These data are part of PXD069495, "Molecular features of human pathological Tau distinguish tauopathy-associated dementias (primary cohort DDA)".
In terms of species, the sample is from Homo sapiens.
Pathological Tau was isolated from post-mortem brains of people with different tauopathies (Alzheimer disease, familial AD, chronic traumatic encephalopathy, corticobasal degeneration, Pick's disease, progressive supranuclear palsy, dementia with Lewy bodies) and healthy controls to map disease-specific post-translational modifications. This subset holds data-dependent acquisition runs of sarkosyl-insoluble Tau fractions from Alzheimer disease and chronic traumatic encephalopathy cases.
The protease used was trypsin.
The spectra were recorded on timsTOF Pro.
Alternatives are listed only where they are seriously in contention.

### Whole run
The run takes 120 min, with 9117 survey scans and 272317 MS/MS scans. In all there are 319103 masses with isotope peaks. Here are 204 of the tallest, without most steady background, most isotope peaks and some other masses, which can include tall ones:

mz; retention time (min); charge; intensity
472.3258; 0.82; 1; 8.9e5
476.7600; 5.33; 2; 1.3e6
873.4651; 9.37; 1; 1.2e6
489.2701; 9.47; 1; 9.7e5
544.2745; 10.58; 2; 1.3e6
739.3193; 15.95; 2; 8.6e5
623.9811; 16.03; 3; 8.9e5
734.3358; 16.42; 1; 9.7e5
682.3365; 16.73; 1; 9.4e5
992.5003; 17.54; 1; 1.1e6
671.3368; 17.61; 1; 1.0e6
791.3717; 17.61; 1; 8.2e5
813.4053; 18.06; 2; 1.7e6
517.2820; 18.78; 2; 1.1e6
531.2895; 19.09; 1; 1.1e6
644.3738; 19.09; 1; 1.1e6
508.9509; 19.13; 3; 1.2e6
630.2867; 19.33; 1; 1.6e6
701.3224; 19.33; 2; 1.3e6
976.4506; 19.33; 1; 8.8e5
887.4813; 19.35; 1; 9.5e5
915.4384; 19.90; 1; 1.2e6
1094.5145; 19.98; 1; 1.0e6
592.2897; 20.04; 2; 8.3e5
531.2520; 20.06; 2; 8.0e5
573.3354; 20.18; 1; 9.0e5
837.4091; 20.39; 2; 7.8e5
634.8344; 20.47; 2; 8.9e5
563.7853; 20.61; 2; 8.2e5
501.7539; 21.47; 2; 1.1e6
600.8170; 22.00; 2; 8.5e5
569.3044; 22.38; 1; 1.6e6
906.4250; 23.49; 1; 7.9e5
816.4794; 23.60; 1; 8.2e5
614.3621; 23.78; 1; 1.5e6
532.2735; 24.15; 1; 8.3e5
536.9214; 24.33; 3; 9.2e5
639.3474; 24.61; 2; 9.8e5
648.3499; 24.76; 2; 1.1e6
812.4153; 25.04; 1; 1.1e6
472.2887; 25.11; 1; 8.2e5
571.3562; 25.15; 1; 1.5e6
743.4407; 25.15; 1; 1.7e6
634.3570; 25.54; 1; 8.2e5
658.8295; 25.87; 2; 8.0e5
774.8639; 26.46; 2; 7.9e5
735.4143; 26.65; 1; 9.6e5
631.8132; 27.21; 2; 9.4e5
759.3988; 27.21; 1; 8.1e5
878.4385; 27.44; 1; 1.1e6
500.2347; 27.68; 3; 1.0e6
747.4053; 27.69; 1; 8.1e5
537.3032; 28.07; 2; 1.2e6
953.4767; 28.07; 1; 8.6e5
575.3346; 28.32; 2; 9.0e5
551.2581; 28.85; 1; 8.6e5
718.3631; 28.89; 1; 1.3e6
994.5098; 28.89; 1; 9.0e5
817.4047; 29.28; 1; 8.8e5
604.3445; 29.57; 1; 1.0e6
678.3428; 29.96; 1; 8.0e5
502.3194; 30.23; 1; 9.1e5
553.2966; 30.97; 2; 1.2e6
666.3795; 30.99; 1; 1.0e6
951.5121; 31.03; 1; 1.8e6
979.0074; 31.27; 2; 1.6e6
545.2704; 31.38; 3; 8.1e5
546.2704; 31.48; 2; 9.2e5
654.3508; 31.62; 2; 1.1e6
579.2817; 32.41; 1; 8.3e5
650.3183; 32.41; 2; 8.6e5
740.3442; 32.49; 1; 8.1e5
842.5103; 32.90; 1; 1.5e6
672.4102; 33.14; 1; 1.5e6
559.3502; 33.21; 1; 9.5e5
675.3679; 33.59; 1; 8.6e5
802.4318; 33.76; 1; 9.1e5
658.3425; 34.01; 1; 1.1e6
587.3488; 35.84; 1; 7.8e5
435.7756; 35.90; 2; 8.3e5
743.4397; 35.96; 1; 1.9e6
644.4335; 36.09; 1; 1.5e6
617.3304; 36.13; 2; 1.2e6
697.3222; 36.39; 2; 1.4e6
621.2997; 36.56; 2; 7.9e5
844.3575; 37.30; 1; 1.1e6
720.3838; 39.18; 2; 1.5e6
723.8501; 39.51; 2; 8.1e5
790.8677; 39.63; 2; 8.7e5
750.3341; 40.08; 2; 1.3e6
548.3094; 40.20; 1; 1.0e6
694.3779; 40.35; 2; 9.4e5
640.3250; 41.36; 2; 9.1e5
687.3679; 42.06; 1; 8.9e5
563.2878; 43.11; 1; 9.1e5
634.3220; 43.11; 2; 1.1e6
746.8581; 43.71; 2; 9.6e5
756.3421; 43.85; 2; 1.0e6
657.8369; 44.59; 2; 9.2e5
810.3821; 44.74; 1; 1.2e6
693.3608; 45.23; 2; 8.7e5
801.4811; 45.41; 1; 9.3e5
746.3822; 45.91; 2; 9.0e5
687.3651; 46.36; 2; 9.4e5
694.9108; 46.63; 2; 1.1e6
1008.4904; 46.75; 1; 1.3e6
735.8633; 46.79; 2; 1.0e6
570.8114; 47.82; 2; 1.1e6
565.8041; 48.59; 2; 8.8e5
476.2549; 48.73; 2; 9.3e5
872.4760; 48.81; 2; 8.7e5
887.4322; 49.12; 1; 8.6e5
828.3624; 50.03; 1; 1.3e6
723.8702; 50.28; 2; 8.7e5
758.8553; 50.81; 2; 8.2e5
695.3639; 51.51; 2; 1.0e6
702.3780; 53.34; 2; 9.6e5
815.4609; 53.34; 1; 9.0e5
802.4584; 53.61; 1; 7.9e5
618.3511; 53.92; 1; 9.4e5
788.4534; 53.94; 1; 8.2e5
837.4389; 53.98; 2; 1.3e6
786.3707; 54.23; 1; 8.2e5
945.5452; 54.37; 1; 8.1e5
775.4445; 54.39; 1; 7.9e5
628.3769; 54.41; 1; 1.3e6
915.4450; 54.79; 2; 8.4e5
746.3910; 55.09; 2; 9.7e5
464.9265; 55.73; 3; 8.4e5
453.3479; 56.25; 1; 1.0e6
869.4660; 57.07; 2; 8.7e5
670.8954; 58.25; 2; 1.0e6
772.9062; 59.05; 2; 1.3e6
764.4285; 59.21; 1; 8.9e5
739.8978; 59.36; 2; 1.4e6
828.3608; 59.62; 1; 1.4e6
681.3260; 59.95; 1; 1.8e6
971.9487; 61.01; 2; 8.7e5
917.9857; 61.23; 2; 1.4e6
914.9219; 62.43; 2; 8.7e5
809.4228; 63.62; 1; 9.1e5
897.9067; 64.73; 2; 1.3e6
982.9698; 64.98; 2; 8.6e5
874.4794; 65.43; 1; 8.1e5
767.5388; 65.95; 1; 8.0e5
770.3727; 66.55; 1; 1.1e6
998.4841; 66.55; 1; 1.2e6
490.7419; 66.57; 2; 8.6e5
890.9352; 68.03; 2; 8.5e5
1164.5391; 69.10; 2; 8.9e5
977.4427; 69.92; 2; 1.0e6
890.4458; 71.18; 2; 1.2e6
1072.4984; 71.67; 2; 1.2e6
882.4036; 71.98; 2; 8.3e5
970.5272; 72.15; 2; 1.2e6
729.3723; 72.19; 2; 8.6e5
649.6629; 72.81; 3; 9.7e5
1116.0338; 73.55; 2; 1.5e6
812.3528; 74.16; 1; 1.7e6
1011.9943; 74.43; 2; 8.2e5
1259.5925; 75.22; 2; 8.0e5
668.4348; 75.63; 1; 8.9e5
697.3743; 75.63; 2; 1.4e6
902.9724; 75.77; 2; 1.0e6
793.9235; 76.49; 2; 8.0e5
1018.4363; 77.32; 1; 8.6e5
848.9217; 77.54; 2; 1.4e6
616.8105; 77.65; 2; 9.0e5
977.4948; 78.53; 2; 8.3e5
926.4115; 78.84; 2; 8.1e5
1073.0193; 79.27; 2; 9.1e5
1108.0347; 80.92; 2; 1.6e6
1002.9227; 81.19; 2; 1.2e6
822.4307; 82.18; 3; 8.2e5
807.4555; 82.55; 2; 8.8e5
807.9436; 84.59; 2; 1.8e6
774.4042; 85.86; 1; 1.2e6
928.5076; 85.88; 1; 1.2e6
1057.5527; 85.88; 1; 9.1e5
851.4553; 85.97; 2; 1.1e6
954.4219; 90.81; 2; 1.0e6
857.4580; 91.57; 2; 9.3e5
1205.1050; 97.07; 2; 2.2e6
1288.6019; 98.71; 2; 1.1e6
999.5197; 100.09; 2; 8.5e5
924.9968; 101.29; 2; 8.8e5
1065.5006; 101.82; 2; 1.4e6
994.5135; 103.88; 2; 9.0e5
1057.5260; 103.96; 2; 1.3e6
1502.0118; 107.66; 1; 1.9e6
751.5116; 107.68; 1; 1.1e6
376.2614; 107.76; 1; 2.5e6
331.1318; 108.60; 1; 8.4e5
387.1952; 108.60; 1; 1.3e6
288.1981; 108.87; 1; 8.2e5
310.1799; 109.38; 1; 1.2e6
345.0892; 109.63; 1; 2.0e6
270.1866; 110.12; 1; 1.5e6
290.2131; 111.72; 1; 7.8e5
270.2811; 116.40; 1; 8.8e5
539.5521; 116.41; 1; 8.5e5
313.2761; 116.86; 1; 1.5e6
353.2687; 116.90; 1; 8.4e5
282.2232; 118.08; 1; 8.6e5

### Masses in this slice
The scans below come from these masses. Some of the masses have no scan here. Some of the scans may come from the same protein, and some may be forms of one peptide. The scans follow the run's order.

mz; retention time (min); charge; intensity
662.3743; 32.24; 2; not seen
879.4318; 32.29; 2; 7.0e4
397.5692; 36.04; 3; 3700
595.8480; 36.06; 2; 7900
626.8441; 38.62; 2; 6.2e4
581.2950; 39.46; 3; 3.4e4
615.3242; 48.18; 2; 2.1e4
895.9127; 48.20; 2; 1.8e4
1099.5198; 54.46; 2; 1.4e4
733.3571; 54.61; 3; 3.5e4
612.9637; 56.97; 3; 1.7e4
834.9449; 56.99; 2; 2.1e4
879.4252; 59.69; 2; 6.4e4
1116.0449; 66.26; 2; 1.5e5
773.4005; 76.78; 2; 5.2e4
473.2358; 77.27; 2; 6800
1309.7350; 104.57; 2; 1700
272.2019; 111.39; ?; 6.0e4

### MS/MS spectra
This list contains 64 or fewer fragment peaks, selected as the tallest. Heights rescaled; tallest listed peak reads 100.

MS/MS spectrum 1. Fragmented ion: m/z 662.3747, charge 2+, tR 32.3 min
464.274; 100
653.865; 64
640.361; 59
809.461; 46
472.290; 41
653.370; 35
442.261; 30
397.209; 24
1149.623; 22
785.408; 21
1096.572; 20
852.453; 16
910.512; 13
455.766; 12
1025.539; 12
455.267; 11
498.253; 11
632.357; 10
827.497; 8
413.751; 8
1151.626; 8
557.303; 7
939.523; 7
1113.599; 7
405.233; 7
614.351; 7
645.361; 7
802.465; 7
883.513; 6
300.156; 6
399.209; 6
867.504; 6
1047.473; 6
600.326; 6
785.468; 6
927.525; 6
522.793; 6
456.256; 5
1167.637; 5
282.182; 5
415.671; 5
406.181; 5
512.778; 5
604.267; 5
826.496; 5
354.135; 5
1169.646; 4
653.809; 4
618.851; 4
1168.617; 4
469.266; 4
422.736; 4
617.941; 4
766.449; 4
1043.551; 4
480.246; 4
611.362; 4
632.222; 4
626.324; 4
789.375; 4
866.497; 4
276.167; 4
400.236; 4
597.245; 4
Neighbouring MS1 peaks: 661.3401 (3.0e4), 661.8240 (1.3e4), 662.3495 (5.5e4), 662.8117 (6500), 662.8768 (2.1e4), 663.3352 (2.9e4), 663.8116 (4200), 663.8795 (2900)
Possible identities:
1. PLADTPTRPVTR, firm, 99%
From: Dihydropyrimidinase-related protein 5 (DPYSL5, Q9BPU6)
Annotated peaks: y2 +TR 276.17, y4 +PV 472.29, y7 +PTR 826.50, y7²⁺ 413.75, y8 +T 927.53, y8²⁺ 464.27, y10 +AD 1113.60, y10²⁺ 557.30, b3 +PLA 282.18, b4 +D 397.21, b5 +T 498.25, b8 +PTR 852.45, b11 +PVT 1149.62, y4-NH3 455.27, y5-NH3 611.36, y7-NH3 809.46, y7-NH3²⁺ 405.23, y8-NH3 910.51, y8-NH3²⁺ 455.77, y9-NH3 1025.54, y9-H2O²⁺ 512.78, y10-NH3 1096.57, b5-H2O 480.25, p-H2O²⁺ 653.37, p-NH3²⁺ 653.87, LAD internal 300.16, TPTR internal 456.26

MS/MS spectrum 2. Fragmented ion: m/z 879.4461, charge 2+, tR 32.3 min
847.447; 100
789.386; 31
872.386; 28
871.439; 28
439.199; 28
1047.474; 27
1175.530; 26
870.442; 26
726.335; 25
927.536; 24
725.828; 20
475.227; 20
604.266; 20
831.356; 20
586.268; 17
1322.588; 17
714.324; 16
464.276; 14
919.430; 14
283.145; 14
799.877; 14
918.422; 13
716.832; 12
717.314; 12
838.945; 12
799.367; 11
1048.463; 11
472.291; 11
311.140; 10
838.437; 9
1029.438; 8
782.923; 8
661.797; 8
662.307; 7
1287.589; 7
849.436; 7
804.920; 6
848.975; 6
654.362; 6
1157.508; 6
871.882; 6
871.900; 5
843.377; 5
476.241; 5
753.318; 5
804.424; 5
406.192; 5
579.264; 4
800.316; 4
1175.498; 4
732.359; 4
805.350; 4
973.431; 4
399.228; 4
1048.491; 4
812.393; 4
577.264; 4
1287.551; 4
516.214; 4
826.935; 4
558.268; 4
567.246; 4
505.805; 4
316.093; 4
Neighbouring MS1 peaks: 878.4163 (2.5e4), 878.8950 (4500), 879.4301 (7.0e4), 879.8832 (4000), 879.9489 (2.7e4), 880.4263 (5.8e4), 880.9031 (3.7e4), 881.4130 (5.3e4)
Against scan 1, the neutral mass is about 434.14 Da heavier. Recurring here: scan 1's y4, y8 and y8²⁺. Shifted by that mass: that scan's b4 to 831.36 (b8 here).
Possible identities:
1. EM[Oxidation]GTPLADTPTRPVTR, tentative, 60%
From: Dihydropyrimidinase-related protein 5 (DPYSL5, Q9BPU6), if the peptide is right
Annotated peaks: y4 472.29, y8 927.54, y8²⁺ 464.28, b8 831.36, b10 +TP 1029.44, b3-H2O 316.09, p-CH4SO²⁺ 847.45, p-H2O²⁺ 870.44

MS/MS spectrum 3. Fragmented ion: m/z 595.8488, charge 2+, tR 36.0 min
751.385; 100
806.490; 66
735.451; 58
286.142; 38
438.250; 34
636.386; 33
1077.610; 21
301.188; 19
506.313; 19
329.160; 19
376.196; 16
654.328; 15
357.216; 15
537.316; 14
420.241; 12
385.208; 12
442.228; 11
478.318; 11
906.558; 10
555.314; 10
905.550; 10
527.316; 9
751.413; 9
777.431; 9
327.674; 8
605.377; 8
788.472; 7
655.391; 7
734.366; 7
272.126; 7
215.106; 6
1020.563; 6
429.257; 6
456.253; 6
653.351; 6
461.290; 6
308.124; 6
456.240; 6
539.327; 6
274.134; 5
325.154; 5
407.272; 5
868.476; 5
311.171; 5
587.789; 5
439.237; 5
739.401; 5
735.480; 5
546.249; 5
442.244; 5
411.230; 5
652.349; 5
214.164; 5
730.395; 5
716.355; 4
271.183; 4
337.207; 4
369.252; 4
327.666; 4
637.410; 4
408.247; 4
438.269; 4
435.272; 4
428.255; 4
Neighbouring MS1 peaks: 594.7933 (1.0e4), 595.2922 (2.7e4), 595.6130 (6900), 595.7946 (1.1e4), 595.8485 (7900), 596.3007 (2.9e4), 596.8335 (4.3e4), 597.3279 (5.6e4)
Possible identities:
1. LGDVAVVVHPGK, firm, 99%
From: Dihydropyrimidinase-related protein 5 (DPYSL5, Q9BPU6)
Annotated peaks: y3 +PGK 301.19, y4 +H 438.25, y5 +V 537.32, y6 +V 636.39, y7 +V 735.45, y8 +A 806.49, y9 +V 905.55, y11 +GD 1077.61, b3 +LGD 286.14, b4 +V 385.21, b5 +A 456.24, b6 +V 555.31, a4 357.22, a6 527.32, GDV internal 272.13, VAVV internal 369.25, VVVH internal 435.27, y9 13C 906.56

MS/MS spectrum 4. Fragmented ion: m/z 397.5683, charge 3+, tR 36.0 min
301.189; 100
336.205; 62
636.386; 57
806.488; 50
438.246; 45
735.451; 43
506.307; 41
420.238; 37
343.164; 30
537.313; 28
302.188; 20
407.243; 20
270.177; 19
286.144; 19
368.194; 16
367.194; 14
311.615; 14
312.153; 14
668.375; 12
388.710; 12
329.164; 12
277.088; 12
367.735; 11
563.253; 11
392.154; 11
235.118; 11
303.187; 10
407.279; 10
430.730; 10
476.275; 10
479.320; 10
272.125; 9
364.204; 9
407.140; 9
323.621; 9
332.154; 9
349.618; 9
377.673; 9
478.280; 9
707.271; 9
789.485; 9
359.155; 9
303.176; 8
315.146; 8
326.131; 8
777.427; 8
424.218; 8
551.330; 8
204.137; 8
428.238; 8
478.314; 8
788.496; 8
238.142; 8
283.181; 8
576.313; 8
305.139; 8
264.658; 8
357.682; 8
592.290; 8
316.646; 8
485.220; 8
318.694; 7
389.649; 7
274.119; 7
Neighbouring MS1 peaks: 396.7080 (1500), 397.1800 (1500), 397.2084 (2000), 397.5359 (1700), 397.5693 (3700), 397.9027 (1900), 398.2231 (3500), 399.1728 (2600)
The same neutral mass as scan 3, in a different charge state and at about the same time. The peaks in common include that scan's b3, y3, y4, y5, y6, y7 and y8.
Possible identities:
1. LGDVAVVVHPGK, firm, 99%
From: Dihydropyrimidinase-related protein 5 (DPYSL5, Q9BPU6)
Annotated peaks: y2 +GK 204.14, y3 +P 301.19, y4 +H 438.25, y5 +V 537.31, y6 +V 636.39, y6²⁺ 318.69, y7 +V 735.45, y8 +A 806.49, b3 +LGD 286.14, y4-H2O 420.24, b4-H2O 367.19, GDV internal 272.13, VVH internal 336.21, GDVA internal 343.16

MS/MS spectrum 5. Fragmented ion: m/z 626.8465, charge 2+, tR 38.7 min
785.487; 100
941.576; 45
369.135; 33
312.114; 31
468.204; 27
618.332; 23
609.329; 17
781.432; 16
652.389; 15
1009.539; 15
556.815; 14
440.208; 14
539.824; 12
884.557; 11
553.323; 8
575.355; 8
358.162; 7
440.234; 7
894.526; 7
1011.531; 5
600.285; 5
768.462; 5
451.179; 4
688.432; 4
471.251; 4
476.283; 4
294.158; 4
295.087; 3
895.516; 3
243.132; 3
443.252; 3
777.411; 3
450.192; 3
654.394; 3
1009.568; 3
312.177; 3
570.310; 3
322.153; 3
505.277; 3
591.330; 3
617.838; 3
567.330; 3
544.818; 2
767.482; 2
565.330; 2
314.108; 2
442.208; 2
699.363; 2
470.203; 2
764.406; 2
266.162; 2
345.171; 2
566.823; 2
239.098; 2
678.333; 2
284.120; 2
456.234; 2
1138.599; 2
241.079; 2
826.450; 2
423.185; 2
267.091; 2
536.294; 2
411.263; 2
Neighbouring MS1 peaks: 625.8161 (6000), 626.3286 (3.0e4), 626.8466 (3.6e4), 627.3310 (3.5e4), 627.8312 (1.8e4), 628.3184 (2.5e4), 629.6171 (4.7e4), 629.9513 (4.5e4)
Possible identities:
1. C[Propionamide]HGVPLVTISR, firm, 99%
From: Dihydropyrimidinase-related protein 5 (DPYSL5, Q9BPU6) (or a close relative)
Annotated peaks: y4 476.28, y5 +V 575.36, y6 +L 688.43, y7 +P 785.49, y8 +V 884.56, y9 +G 941.58, y10²⁺ +H 539.82, b2 +C[Propionamide]H 312.11, b3 +G 369.14, b4 +V 468.20, b6 +PL 678.33, b7 +V 777.41, y7-H2O 767.48, y7-NH3 768.46, b4-H2O 450.19, a2 284.12, a4 440.21, p-H2O²⁺ 617.84, p-NH3²⁺ 618.33, HGV internal 294.16, PLVT internal 411.26
Another precursor seems to contribute: LEDLEVIQHR, charge 2, m/z 626.34; its peaks: b2 243.13, y2 312.18, b3 358.16, y3 440.23, y4 553.32, b5 600.29, y5 652.39, y6 781.43, y8 1009.54

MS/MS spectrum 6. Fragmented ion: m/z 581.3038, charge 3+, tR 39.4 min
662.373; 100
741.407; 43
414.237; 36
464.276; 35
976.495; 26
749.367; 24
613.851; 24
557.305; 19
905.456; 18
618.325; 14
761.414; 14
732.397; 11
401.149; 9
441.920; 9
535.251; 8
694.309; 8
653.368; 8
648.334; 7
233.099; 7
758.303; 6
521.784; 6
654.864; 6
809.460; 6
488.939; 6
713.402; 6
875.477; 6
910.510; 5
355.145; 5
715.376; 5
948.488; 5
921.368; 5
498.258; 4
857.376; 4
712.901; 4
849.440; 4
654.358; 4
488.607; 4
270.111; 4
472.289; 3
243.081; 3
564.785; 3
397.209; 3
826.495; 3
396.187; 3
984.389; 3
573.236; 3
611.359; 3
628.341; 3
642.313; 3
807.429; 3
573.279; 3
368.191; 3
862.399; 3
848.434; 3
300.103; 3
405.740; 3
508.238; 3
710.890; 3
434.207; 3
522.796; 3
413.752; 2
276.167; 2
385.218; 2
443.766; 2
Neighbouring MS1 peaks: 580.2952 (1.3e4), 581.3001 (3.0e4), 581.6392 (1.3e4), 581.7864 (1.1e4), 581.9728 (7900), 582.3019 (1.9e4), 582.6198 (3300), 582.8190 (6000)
Against scan 1, this peptide measures about 418.15 Da heavier. Recurring here: that scan's y2, y4, y7, y7²⁺, y8²⁺ and y10²⁺.
Possible identities:
1. EMGTPLADTPTRPVTR, firm, 99%
From: Dihydropyrimidinase-related protein 5 (DPYSL5, Q9BPU6)
Annotated peaks: y2 +TR 276.17, y4 +PV 472.29, y7 +PTR 826.50, y7²⁺ 413.75, y8²⁺ +T 464.28, y9²⁺ +D 521.78, y10²⁺ +A 557.31, y11²⁺ +L 613.85, y12²⁺ +P 662.37, y13²⁺ +T 712.90, y14²⁺ +G 741.41, y5-NH3 611.36, y7-NH3 809.46, y8-NH3 910.51, y12-H2O²⁺ 653.37, y14-H2O²⁺ 732.40, b2-H2O 243.08, b3-H2O 300.10, b4-H2O 401.15, a2 233.10, PLAD internal 397.21, PLADT internal 498.26, y13²⁺ 13C 713.40

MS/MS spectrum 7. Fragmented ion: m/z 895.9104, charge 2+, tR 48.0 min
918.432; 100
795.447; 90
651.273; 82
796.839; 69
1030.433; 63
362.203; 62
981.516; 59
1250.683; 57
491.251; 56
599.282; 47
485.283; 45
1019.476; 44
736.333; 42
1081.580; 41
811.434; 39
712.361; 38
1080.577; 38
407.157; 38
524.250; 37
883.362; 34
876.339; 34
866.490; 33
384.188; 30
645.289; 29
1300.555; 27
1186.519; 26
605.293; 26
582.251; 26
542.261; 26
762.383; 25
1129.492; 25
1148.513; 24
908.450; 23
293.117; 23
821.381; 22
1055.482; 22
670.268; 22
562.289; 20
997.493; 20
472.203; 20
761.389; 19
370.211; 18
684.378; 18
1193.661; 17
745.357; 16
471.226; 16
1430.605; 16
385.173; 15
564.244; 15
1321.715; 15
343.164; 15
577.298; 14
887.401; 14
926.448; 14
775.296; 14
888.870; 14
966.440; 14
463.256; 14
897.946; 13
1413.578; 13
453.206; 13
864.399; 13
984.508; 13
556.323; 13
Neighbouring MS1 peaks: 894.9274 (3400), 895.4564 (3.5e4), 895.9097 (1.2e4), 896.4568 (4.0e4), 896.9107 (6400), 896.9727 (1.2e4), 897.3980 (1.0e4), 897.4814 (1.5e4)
Possible identities:
1. VVYENGVFM[Oxidation]C[Propionamide]AEGTGK, firm, 99%
From: Dihydropyrimidinase-related protein 5 (DPYSL5, Q9BPU6)
Annotated peaks: y6 562.29, y7 +C[Propionamide] 736.33, y8 +M[Oxidation] 883.36, y9 +F 1030.43, y10 +V 1129.49, y11 +G 1186.52, y14²⁺ +YEN 796.84, b3 +VVY 362.20, b4 +E 491.25, b5 +N 605.29, b7 +GV 761.39, b8 +F 908.45, b9 +M[Oxidation] 1055.48, b11 +C[Propionamide]A 1300.56, y9-CH4SO 966.44, b6-NH3 645.29, a4 463.26, a5 577.30, p-NH3²⁺ 887.40, YEN internal 407.16

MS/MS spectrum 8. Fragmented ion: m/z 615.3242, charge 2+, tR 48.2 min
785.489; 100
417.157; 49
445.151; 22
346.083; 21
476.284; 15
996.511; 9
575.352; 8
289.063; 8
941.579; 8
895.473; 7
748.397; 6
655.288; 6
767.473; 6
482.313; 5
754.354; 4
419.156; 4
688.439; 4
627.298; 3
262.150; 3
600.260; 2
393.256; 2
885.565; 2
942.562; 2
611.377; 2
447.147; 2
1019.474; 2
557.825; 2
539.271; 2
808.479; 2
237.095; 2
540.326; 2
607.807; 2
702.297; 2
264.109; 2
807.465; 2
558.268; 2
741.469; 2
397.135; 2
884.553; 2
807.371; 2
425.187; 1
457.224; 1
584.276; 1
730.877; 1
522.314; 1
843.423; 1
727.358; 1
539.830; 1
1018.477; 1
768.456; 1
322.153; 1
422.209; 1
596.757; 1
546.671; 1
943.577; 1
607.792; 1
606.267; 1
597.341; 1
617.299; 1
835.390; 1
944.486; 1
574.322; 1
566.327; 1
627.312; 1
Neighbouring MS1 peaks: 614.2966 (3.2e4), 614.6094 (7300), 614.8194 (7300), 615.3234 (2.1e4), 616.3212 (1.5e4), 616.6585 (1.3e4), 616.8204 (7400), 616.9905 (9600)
Against scan 5, this peptide measures about 23.04 Da lighter. Shared peaks include that scan's y4, y5, y6, y7, y8, y9 and y10²⁺. Shifted by that mass: that scan's b2 to 289.06, b3 to 346.08, b4 to 445.15, b6 to 655.29, b7 to 754.35.
Possible identities:
1. C[Trioxidation]HGVPLVTISR, good, 90%
From: Dihydropyrimidinase-related protein 5 (DPYSL5, Q9BPU6) (or a close relative)
Annotated peaks: y2 +SR 262.15, y4 +TI 476.28, y5 +V 575.35, y6 +L 688.44, y7 +P 785.49, y8 +V 884.55, y9 +G 941.58, y10²⁺ +H 539.83, b2 +C[Trioxidation]H 289.06, b3 +G 346.08, b4 +V 445.15, b6 +PL 655.29, b7 +V 754.35, y7-H2O 767.47, y7-NH3 768.46, a4 417.16, a6 627.30, PLVTIS internal 611.38

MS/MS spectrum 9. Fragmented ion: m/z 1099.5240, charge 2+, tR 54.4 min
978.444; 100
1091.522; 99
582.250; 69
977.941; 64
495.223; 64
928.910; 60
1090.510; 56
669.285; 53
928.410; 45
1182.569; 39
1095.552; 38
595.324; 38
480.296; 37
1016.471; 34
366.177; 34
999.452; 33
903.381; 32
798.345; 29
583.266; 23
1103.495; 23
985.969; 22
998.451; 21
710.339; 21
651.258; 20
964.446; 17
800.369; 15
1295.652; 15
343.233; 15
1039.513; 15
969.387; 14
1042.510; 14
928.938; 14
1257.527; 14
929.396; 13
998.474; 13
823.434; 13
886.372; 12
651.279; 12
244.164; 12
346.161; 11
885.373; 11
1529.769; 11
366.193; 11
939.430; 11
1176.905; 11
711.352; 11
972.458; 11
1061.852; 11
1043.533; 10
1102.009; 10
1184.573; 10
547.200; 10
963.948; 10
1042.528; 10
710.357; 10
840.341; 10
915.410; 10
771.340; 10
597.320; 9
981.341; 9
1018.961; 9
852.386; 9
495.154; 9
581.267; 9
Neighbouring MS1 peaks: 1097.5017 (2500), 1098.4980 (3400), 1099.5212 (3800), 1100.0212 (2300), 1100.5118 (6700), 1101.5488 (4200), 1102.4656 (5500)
Possible identities:
1. DLHESSFSLSGSQIDDHVPK, firm, 99%
From: Dihydropyrimidinase-related protein 5 (DPYSL5, Q9BPU6)
Annotated peaks: y2 +PK 244.16, y3 +V 343.23, y4 +H 480.30, y5 +D 595.32, y6 +D 710.34, y7 +I 823.43, y10 +GSQ 1095.55, y11 +S 1182.57, y12 +L 1295.65, y14 +FS 1529.77, b3 +DLH 366.18, b4 +E 495.22, b5 +S 582.25, b6 +S 669.29, b8 +FS 903.38, b9 +L 1016.47, b10 +S 1103.50, b17²⁺ 928.41, b18²⁺ +V 977.94, b6-H2O 651.28, b7-H2O 798.35, b8-H2O 885.37, b9-H2O 998.45, p-H2O²⁺ 1090.51, b8-H2O 13C 886.37, b17²⁺ 13C 928.91, b18²⁺ 13C 978.44

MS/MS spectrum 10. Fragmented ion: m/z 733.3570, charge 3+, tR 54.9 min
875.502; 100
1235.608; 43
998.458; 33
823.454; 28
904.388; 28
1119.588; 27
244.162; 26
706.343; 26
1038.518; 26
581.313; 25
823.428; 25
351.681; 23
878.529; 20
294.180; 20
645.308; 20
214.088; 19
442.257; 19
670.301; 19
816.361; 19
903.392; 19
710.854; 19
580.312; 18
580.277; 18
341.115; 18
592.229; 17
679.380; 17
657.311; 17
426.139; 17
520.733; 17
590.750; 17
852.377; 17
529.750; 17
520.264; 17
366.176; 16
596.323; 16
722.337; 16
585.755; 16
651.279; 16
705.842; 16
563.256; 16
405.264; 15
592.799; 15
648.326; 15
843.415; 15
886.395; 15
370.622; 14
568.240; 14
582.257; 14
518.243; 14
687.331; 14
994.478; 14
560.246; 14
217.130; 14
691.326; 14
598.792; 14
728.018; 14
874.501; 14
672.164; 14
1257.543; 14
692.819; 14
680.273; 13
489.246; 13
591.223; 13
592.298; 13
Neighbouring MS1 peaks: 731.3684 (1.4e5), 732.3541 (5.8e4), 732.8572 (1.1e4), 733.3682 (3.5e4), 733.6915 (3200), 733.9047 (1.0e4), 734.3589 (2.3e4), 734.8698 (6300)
Same neutral mass as scan 9, in a different charge state and at about the same time. Shared peaks include scan 9's b3, b5, b8, y2 and y7.
Possible identities:
1. DLHESSFSLSGSQIDDHVPK, good, 90%
From: Dihydropyrimidinase-related protein 5 (DPYSL5, Q9BPU6)
Annotated peaks: y2 +PK 244.16, y7 823.43, y9 +SQ 1038.52, y12²⁺ +LSG 648.33, y18³⁺ 657.31, b3 +DLH 366.18, b5 +ES 582.26, b7 +SF 816.36, b8 +S 903.39, y16-H2O²⁺ 843.42, b6-H2O 651.28, b9-H2O 998.46

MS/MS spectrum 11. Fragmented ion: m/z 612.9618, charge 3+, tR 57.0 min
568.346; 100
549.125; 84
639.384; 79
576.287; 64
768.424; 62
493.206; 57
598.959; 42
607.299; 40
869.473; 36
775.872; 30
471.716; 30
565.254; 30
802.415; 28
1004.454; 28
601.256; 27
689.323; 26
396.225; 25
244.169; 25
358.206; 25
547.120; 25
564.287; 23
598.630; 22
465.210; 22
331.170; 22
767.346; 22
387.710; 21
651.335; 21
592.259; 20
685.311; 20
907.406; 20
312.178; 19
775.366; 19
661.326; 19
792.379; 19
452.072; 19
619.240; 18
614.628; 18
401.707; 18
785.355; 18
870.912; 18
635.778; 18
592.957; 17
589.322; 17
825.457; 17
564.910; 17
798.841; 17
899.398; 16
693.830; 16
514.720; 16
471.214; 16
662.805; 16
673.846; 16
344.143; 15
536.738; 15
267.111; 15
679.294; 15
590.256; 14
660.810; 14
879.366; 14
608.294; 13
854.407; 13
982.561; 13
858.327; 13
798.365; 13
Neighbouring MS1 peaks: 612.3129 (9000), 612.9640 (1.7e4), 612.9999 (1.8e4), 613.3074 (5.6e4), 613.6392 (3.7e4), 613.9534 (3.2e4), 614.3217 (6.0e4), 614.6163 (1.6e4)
Possible identities: unidentified

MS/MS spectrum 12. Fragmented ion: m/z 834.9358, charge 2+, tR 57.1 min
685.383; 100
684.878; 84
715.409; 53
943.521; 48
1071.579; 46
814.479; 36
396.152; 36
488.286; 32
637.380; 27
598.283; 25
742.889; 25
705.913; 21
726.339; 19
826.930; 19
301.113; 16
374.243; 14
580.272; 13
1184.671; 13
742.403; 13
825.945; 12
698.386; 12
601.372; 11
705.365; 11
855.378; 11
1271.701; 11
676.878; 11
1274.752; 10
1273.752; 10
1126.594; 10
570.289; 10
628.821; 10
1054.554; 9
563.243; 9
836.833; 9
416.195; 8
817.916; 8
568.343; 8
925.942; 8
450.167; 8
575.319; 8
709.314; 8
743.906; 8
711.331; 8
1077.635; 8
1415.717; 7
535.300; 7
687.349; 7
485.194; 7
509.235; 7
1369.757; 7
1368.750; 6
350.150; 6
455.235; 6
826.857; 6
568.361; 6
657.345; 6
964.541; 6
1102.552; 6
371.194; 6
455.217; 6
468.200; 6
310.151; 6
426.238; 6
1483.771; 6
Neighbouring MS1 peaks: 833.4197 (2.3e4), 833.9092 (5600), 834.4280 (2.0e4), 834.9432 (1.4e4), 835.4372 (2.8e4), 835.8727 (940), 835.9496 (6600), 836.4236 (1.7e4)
Possible identities:
1. ANDPSLQEVNLNNIK, firm, 99%
From: Tropomodulin-2 (TMOD2, Q9NZR1)
Annotated peaks: y3 +NIK 374.24, y4 +N 488.29, y5 +L 601.37, y6 +N 715.41, y7 +V 814.48, y8 +E 943.52, y9 +Q 1071.58, y10 +L 1184.67, y11 +S 1271.70, y12 +P 1368.75, y12²⁺ 684.88, y13 +D 1483.77, y13²⁺ 742.40, b3 +AND 301.11, b5 +PS 485.19, b6 +L 598.28, b7 +Q 726.34, b8 +E 855.38, y6-NH3 698.39, y9-NH3 1054.55, b6-H2O 580.27, b7-NH3 709.31, a6 570.29, LQE internal 371.19, PSLQ internal 426.24, y12²⁺ 13C 685.38, y12 13C 1369.76

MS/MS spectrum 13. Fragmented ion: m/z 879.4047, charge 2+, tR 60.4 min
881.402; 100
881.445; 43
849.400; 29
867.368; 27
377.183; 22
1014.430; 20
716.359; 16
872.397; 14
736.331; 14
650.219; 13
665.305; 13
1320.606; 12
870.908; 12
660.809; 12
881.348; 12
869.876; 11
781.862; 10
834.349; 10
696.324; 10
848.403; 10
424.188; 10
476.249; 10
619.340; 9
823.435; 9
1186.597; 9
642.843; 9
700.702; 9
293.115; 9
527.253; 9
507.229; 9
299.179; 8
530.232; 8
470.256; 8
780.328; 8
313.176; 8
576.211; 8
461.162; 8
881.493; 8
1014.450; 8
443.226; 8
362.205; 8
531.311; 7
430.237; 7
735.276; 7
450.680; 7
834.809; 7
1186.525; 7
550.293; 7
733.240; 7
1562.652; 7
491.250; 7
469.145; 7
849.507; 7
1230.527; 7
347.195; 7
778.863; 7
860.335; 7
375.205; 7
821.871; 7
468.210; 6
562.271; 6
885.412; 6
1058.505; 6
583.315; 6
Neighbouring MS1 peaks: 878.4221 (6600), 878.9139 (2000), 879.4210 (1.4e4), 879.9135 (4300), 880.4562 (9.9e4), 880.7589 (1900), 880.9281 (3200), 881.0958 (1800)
Possible identities:
1. VVYEN[Ammonia-loss]GVFMC[Propionamide]AEGTGK, speculative, 35%
From: Dihydropyrimidinase-related protein 5 (DPYSL5, Q9BPU6), if the peptide is right
Annotated peaks: y7 736.33, y8 +M 867.37, y9 +F 1014.43, y14²⁺ 780.33, b3 +VVY 362.21, b4 +E 491.25

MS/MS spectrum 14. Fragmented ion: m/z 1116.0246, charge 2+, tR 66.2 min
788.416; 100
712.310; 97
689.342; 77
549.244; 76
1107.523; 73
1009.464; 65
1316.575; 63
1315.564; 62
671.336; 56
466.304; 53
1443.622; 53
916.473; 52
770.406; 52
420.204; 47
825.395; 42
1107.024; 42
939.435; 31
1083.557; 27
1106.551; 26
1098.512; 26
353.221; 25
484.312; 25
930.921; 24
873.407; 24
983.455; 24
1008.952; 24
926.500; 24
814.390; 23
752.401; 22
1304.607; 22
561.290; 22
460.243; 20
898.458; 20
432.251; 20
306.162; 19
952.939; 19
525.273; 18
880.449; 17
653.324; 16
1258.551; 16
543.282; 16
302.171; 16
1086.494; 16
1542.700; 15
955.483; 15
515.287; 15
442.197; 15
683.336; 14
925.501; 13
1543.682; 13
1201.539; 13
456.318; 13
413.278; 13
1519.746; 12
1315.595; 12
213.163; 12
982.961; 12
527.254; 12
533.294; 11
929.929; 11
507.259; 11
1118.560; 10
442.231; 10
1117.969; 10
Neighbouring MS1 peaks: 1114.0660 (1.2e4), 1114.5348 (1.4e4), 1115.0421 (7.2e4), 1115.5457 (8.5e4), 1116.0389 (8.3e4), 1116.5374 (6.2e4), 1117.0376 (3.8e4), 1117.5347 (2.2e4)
Possible identities:
1. TISASTQVQGGDFNLYENMR, firm, 99%
From: Dihydropyrimidinase-related protein 5 (DPYSL5, Q9BPU6)
Annotated peaks: y2 +MR 306.16, y3 +N 420.20, y4 +E 549.24, y5 +Y 712.31, y6 +L 825.40, y7 +N 939.44, y8 +F 1086.49, y9 +D 1201.54, y10 +G 1258.55, y11 +G 1315.56, y12 +Q 1443.62, y13 +V 1542.70, y16²⁺ +STQ 929.93, y18²⁺ +SA 1008.95, b3 +TIS 302.17, b5 +AS 460.24, b6 +T 561.29, b7 +Q 689.34, b8 +V 788.42, b9 +Q 916.47, b15 1519.75, b5-H2O 442.23, b6-H2O 543.28, b7-H2O 671.34, b8-H2O 770.41, b9-H2O 898.46, b10-H2O 955.48, a6 533.29, p-H2O²⁺ 1107.02, p-NH3²⁺ 1107.52, y11 13C 1316.58

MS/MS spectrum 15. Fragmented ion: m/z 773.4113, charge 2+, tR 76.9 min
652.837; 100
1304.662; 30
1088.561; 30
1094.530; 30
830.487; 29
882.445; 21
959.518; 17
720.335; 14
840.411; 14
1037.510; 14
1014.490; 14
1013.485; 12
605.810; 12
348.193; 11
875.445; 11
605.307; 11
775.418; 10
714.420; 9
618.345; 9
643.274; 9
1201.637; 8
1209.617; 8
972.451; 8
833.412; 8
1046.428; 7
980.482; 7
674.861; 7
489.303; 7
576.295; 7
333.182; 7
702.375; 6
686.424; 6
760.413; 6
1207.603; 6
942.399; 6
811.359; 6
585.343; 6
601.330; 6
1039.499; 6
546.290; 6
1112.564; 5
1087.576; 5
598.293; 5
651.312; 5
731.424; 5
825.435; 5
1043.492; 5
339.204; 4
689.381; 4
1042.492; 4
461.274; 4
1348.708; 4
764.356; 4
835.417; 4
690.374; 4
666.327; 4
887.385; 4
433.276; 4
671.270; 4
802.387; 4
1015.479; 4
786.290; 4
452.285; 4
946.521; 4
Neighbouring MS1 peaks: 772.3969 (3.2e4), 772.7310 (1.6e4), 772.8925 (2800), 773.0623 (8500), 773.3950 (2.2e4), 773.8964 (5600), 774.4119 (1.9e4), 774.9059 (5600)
Possible identities:
1. AAVPLGGFLC[Propionamide]NVADK, firm, 99%
From: FAST kinase domain-containing protein 5, mitochondrial (FASTKD5, Q7L8L6)
Annotated peaks: y3 +ADK 333.18, y5 +NV 546.29, y6 +C[Propionamide] 720.34, y7 +L 833.41, y8 +F 980.48, y9 +G 1037.51, y10 +G 1094.53, y11 +L 1207.60, y12 +P 1304.66, y12²⁺ 652.84, y13²⁺ +V 702.38, b4 339.20, b5 +L 452.29, PLGGFL internal 585.34

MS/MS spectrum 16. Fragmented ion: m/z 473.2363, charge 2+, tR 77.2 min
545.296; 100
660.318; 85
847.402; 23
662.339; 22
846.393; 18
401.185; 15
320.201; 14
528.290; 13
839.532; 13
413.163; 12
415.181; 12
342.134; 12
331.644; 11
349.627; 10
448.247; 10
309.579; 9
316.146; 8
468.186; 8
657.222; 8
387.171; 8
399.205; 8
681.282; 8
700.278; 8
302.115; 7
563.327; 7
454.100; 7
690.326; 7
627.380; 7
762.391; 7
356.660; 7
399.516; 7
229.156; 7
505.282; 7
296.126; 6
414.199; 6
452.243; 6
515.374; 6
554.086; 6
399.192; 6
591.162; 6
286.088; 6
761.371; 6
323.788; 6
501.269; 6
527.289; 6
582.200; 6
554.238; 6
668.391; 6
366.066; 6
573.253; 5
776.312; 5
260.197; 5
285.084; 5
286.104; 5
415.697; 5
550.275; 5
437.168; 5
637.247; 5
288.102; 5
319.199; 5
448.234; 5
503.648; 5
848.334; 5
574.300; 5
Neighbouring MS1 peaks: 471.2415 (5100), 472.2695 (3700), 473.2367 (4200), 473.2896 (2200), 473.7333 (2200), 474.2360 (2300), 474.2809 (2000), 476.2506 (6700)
Possible identities:
1. VWDPEATK, firm, 99%
From: Dihydropyrimidinase-related protein 5 (DPYSL5, Q9BPU6)
Annotated peaks: y3 +ATK 319.20, y4 +E 448.23, y5 +P 545.30, y6 +D 660.32, y7 +W 846.39, b3 +VWD 401.19, y5-H2O 527.29

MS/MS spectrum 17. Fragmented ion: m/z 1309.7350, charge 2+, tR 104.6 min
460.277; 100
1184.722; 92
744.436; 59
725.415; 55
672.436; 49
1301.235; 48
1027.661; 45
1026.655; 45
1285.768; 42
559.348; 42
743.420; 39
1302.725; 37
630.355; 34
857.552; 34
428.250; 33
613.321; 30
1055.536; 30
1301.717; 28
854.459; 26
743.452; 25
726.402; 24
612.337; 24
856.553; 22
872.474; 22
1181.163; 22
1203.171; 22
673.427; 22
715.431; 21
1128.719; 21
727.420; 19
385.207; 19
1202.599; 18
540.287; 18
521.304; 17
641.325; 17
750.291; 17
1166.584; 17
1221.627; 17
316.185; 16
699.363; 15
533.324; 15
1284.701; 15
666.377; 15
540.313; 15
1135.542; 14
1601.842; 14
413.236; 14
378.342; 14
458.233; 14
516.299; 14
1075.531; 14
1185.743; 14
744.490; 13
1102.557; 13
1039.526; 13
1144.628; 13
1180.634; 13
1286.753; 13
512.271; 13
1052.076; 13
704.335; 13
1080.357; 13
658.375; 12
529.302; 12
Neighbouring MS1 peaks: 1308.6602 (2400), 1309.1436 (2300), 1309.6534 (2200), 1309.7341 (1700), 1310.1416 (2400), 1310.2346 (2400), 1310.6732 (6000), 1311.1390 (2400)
Possible identities:
1. TLTSLNIESNFITGTGILALVEALK, firm, 99%
From: Tropomodulin-2 (TMOD2, Q9NZR1)
Annotated peaks: y4 460.28, y5 +V 559.35, y6 +L 672.44, y7 +A 743.45, y8 +L 856.55, y10 +GI 1026.66, y12 +GT 1184.72, y13 +T 1285.77, y20²⁺ 1052.08, b3 +TLT 316.19, b5 +SL 516.30, b6 +N 630.36, b7 +I 743.42, b8 +E 872.47, b4-H2O 385.21, b6-H2O 612.34, b6-NH3 613.32, b7-H2O 725.42, b7-NH3 726.40, b8-H2O 854.46, b10-H2O 1055.54, b11-H2O 1202.60, a7 715.43, p-NH3²⁺ 1301.24, ALVE internal 413.24, SLNI internal 428.25, y10 13C 1027.66

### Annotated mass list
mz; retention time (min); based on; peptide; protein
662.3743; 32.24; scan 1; PLADTPTRPVTR; DPYSL5
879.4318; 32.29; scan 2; EM[Oxidation]GTPLADTPTRPVTR (uncertain); DPYSL5, if the peptide is right
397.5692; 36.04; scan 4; LGDVAVVVHPGK; DPYSL5
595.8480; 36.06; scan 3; LGDVAVVVHPGK; DPYSL5
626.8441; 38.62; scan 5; C[Propionamide]HGVPLVTISR; DPYSL5 (or a close relative)
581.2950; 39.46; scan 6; EMGTPLADTPTRPVTR; DPYSL5
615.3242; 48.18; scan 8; C[Trioxidation]HGVPLVTISR; DPYSL5 (or a close relative)
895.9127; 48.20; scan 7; VVYENGVFM[Oxidation]C[Propionamide]AEGTGK; DPYSL5
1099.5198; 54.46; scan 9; DLHESSFSLSGSQIDDHVPK; DPYSL5
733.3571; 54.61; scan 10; DLHESSFSLSGSQIDDHVPK; DPYSL5
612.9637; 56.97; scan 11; not assigned; -
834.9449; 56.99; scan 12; ANDPSLQEVNLNNIK; TMOD2
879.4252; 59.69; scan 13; VVYEN[Ammonia-loss]GVFMC[Propionamide]AEGTGK (only a guess); DPYSL5, if the peptide is right
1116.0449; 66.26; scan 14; TISASTQVQGGDFNLYENMR; DPYSL5
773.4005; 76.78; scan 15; AAVPLGGFLC[Propionamide]NVADK; FASTKD5
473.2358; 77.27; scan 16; VWDPEATK; DPYSL5
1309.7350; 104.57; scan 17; TLTSLNIESNFITGTGILALVEALK; TMOD2
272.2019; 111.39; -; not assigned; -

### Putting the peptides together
- Scans 1, 3, 4, 5, 6, 7, 8, 9, 10, 14 and 16: 8 peptides of Dihydropyrimidinase-related protein 5 (DPYSL5, Q9BPU6). These scans cover residues 404-442, 445-460, 493-504, 506-521 and 527-546 of its 564 residues. 1 of the peptides could also come from a close relative. Scans 2 and 13 may belong here too.
- Scans 12 and 17: 2 peptides of Tropomodulin-2 (TMOD2, Q9NZR1). These scans cover residues 194-208 and 255-279 of its 351 residues.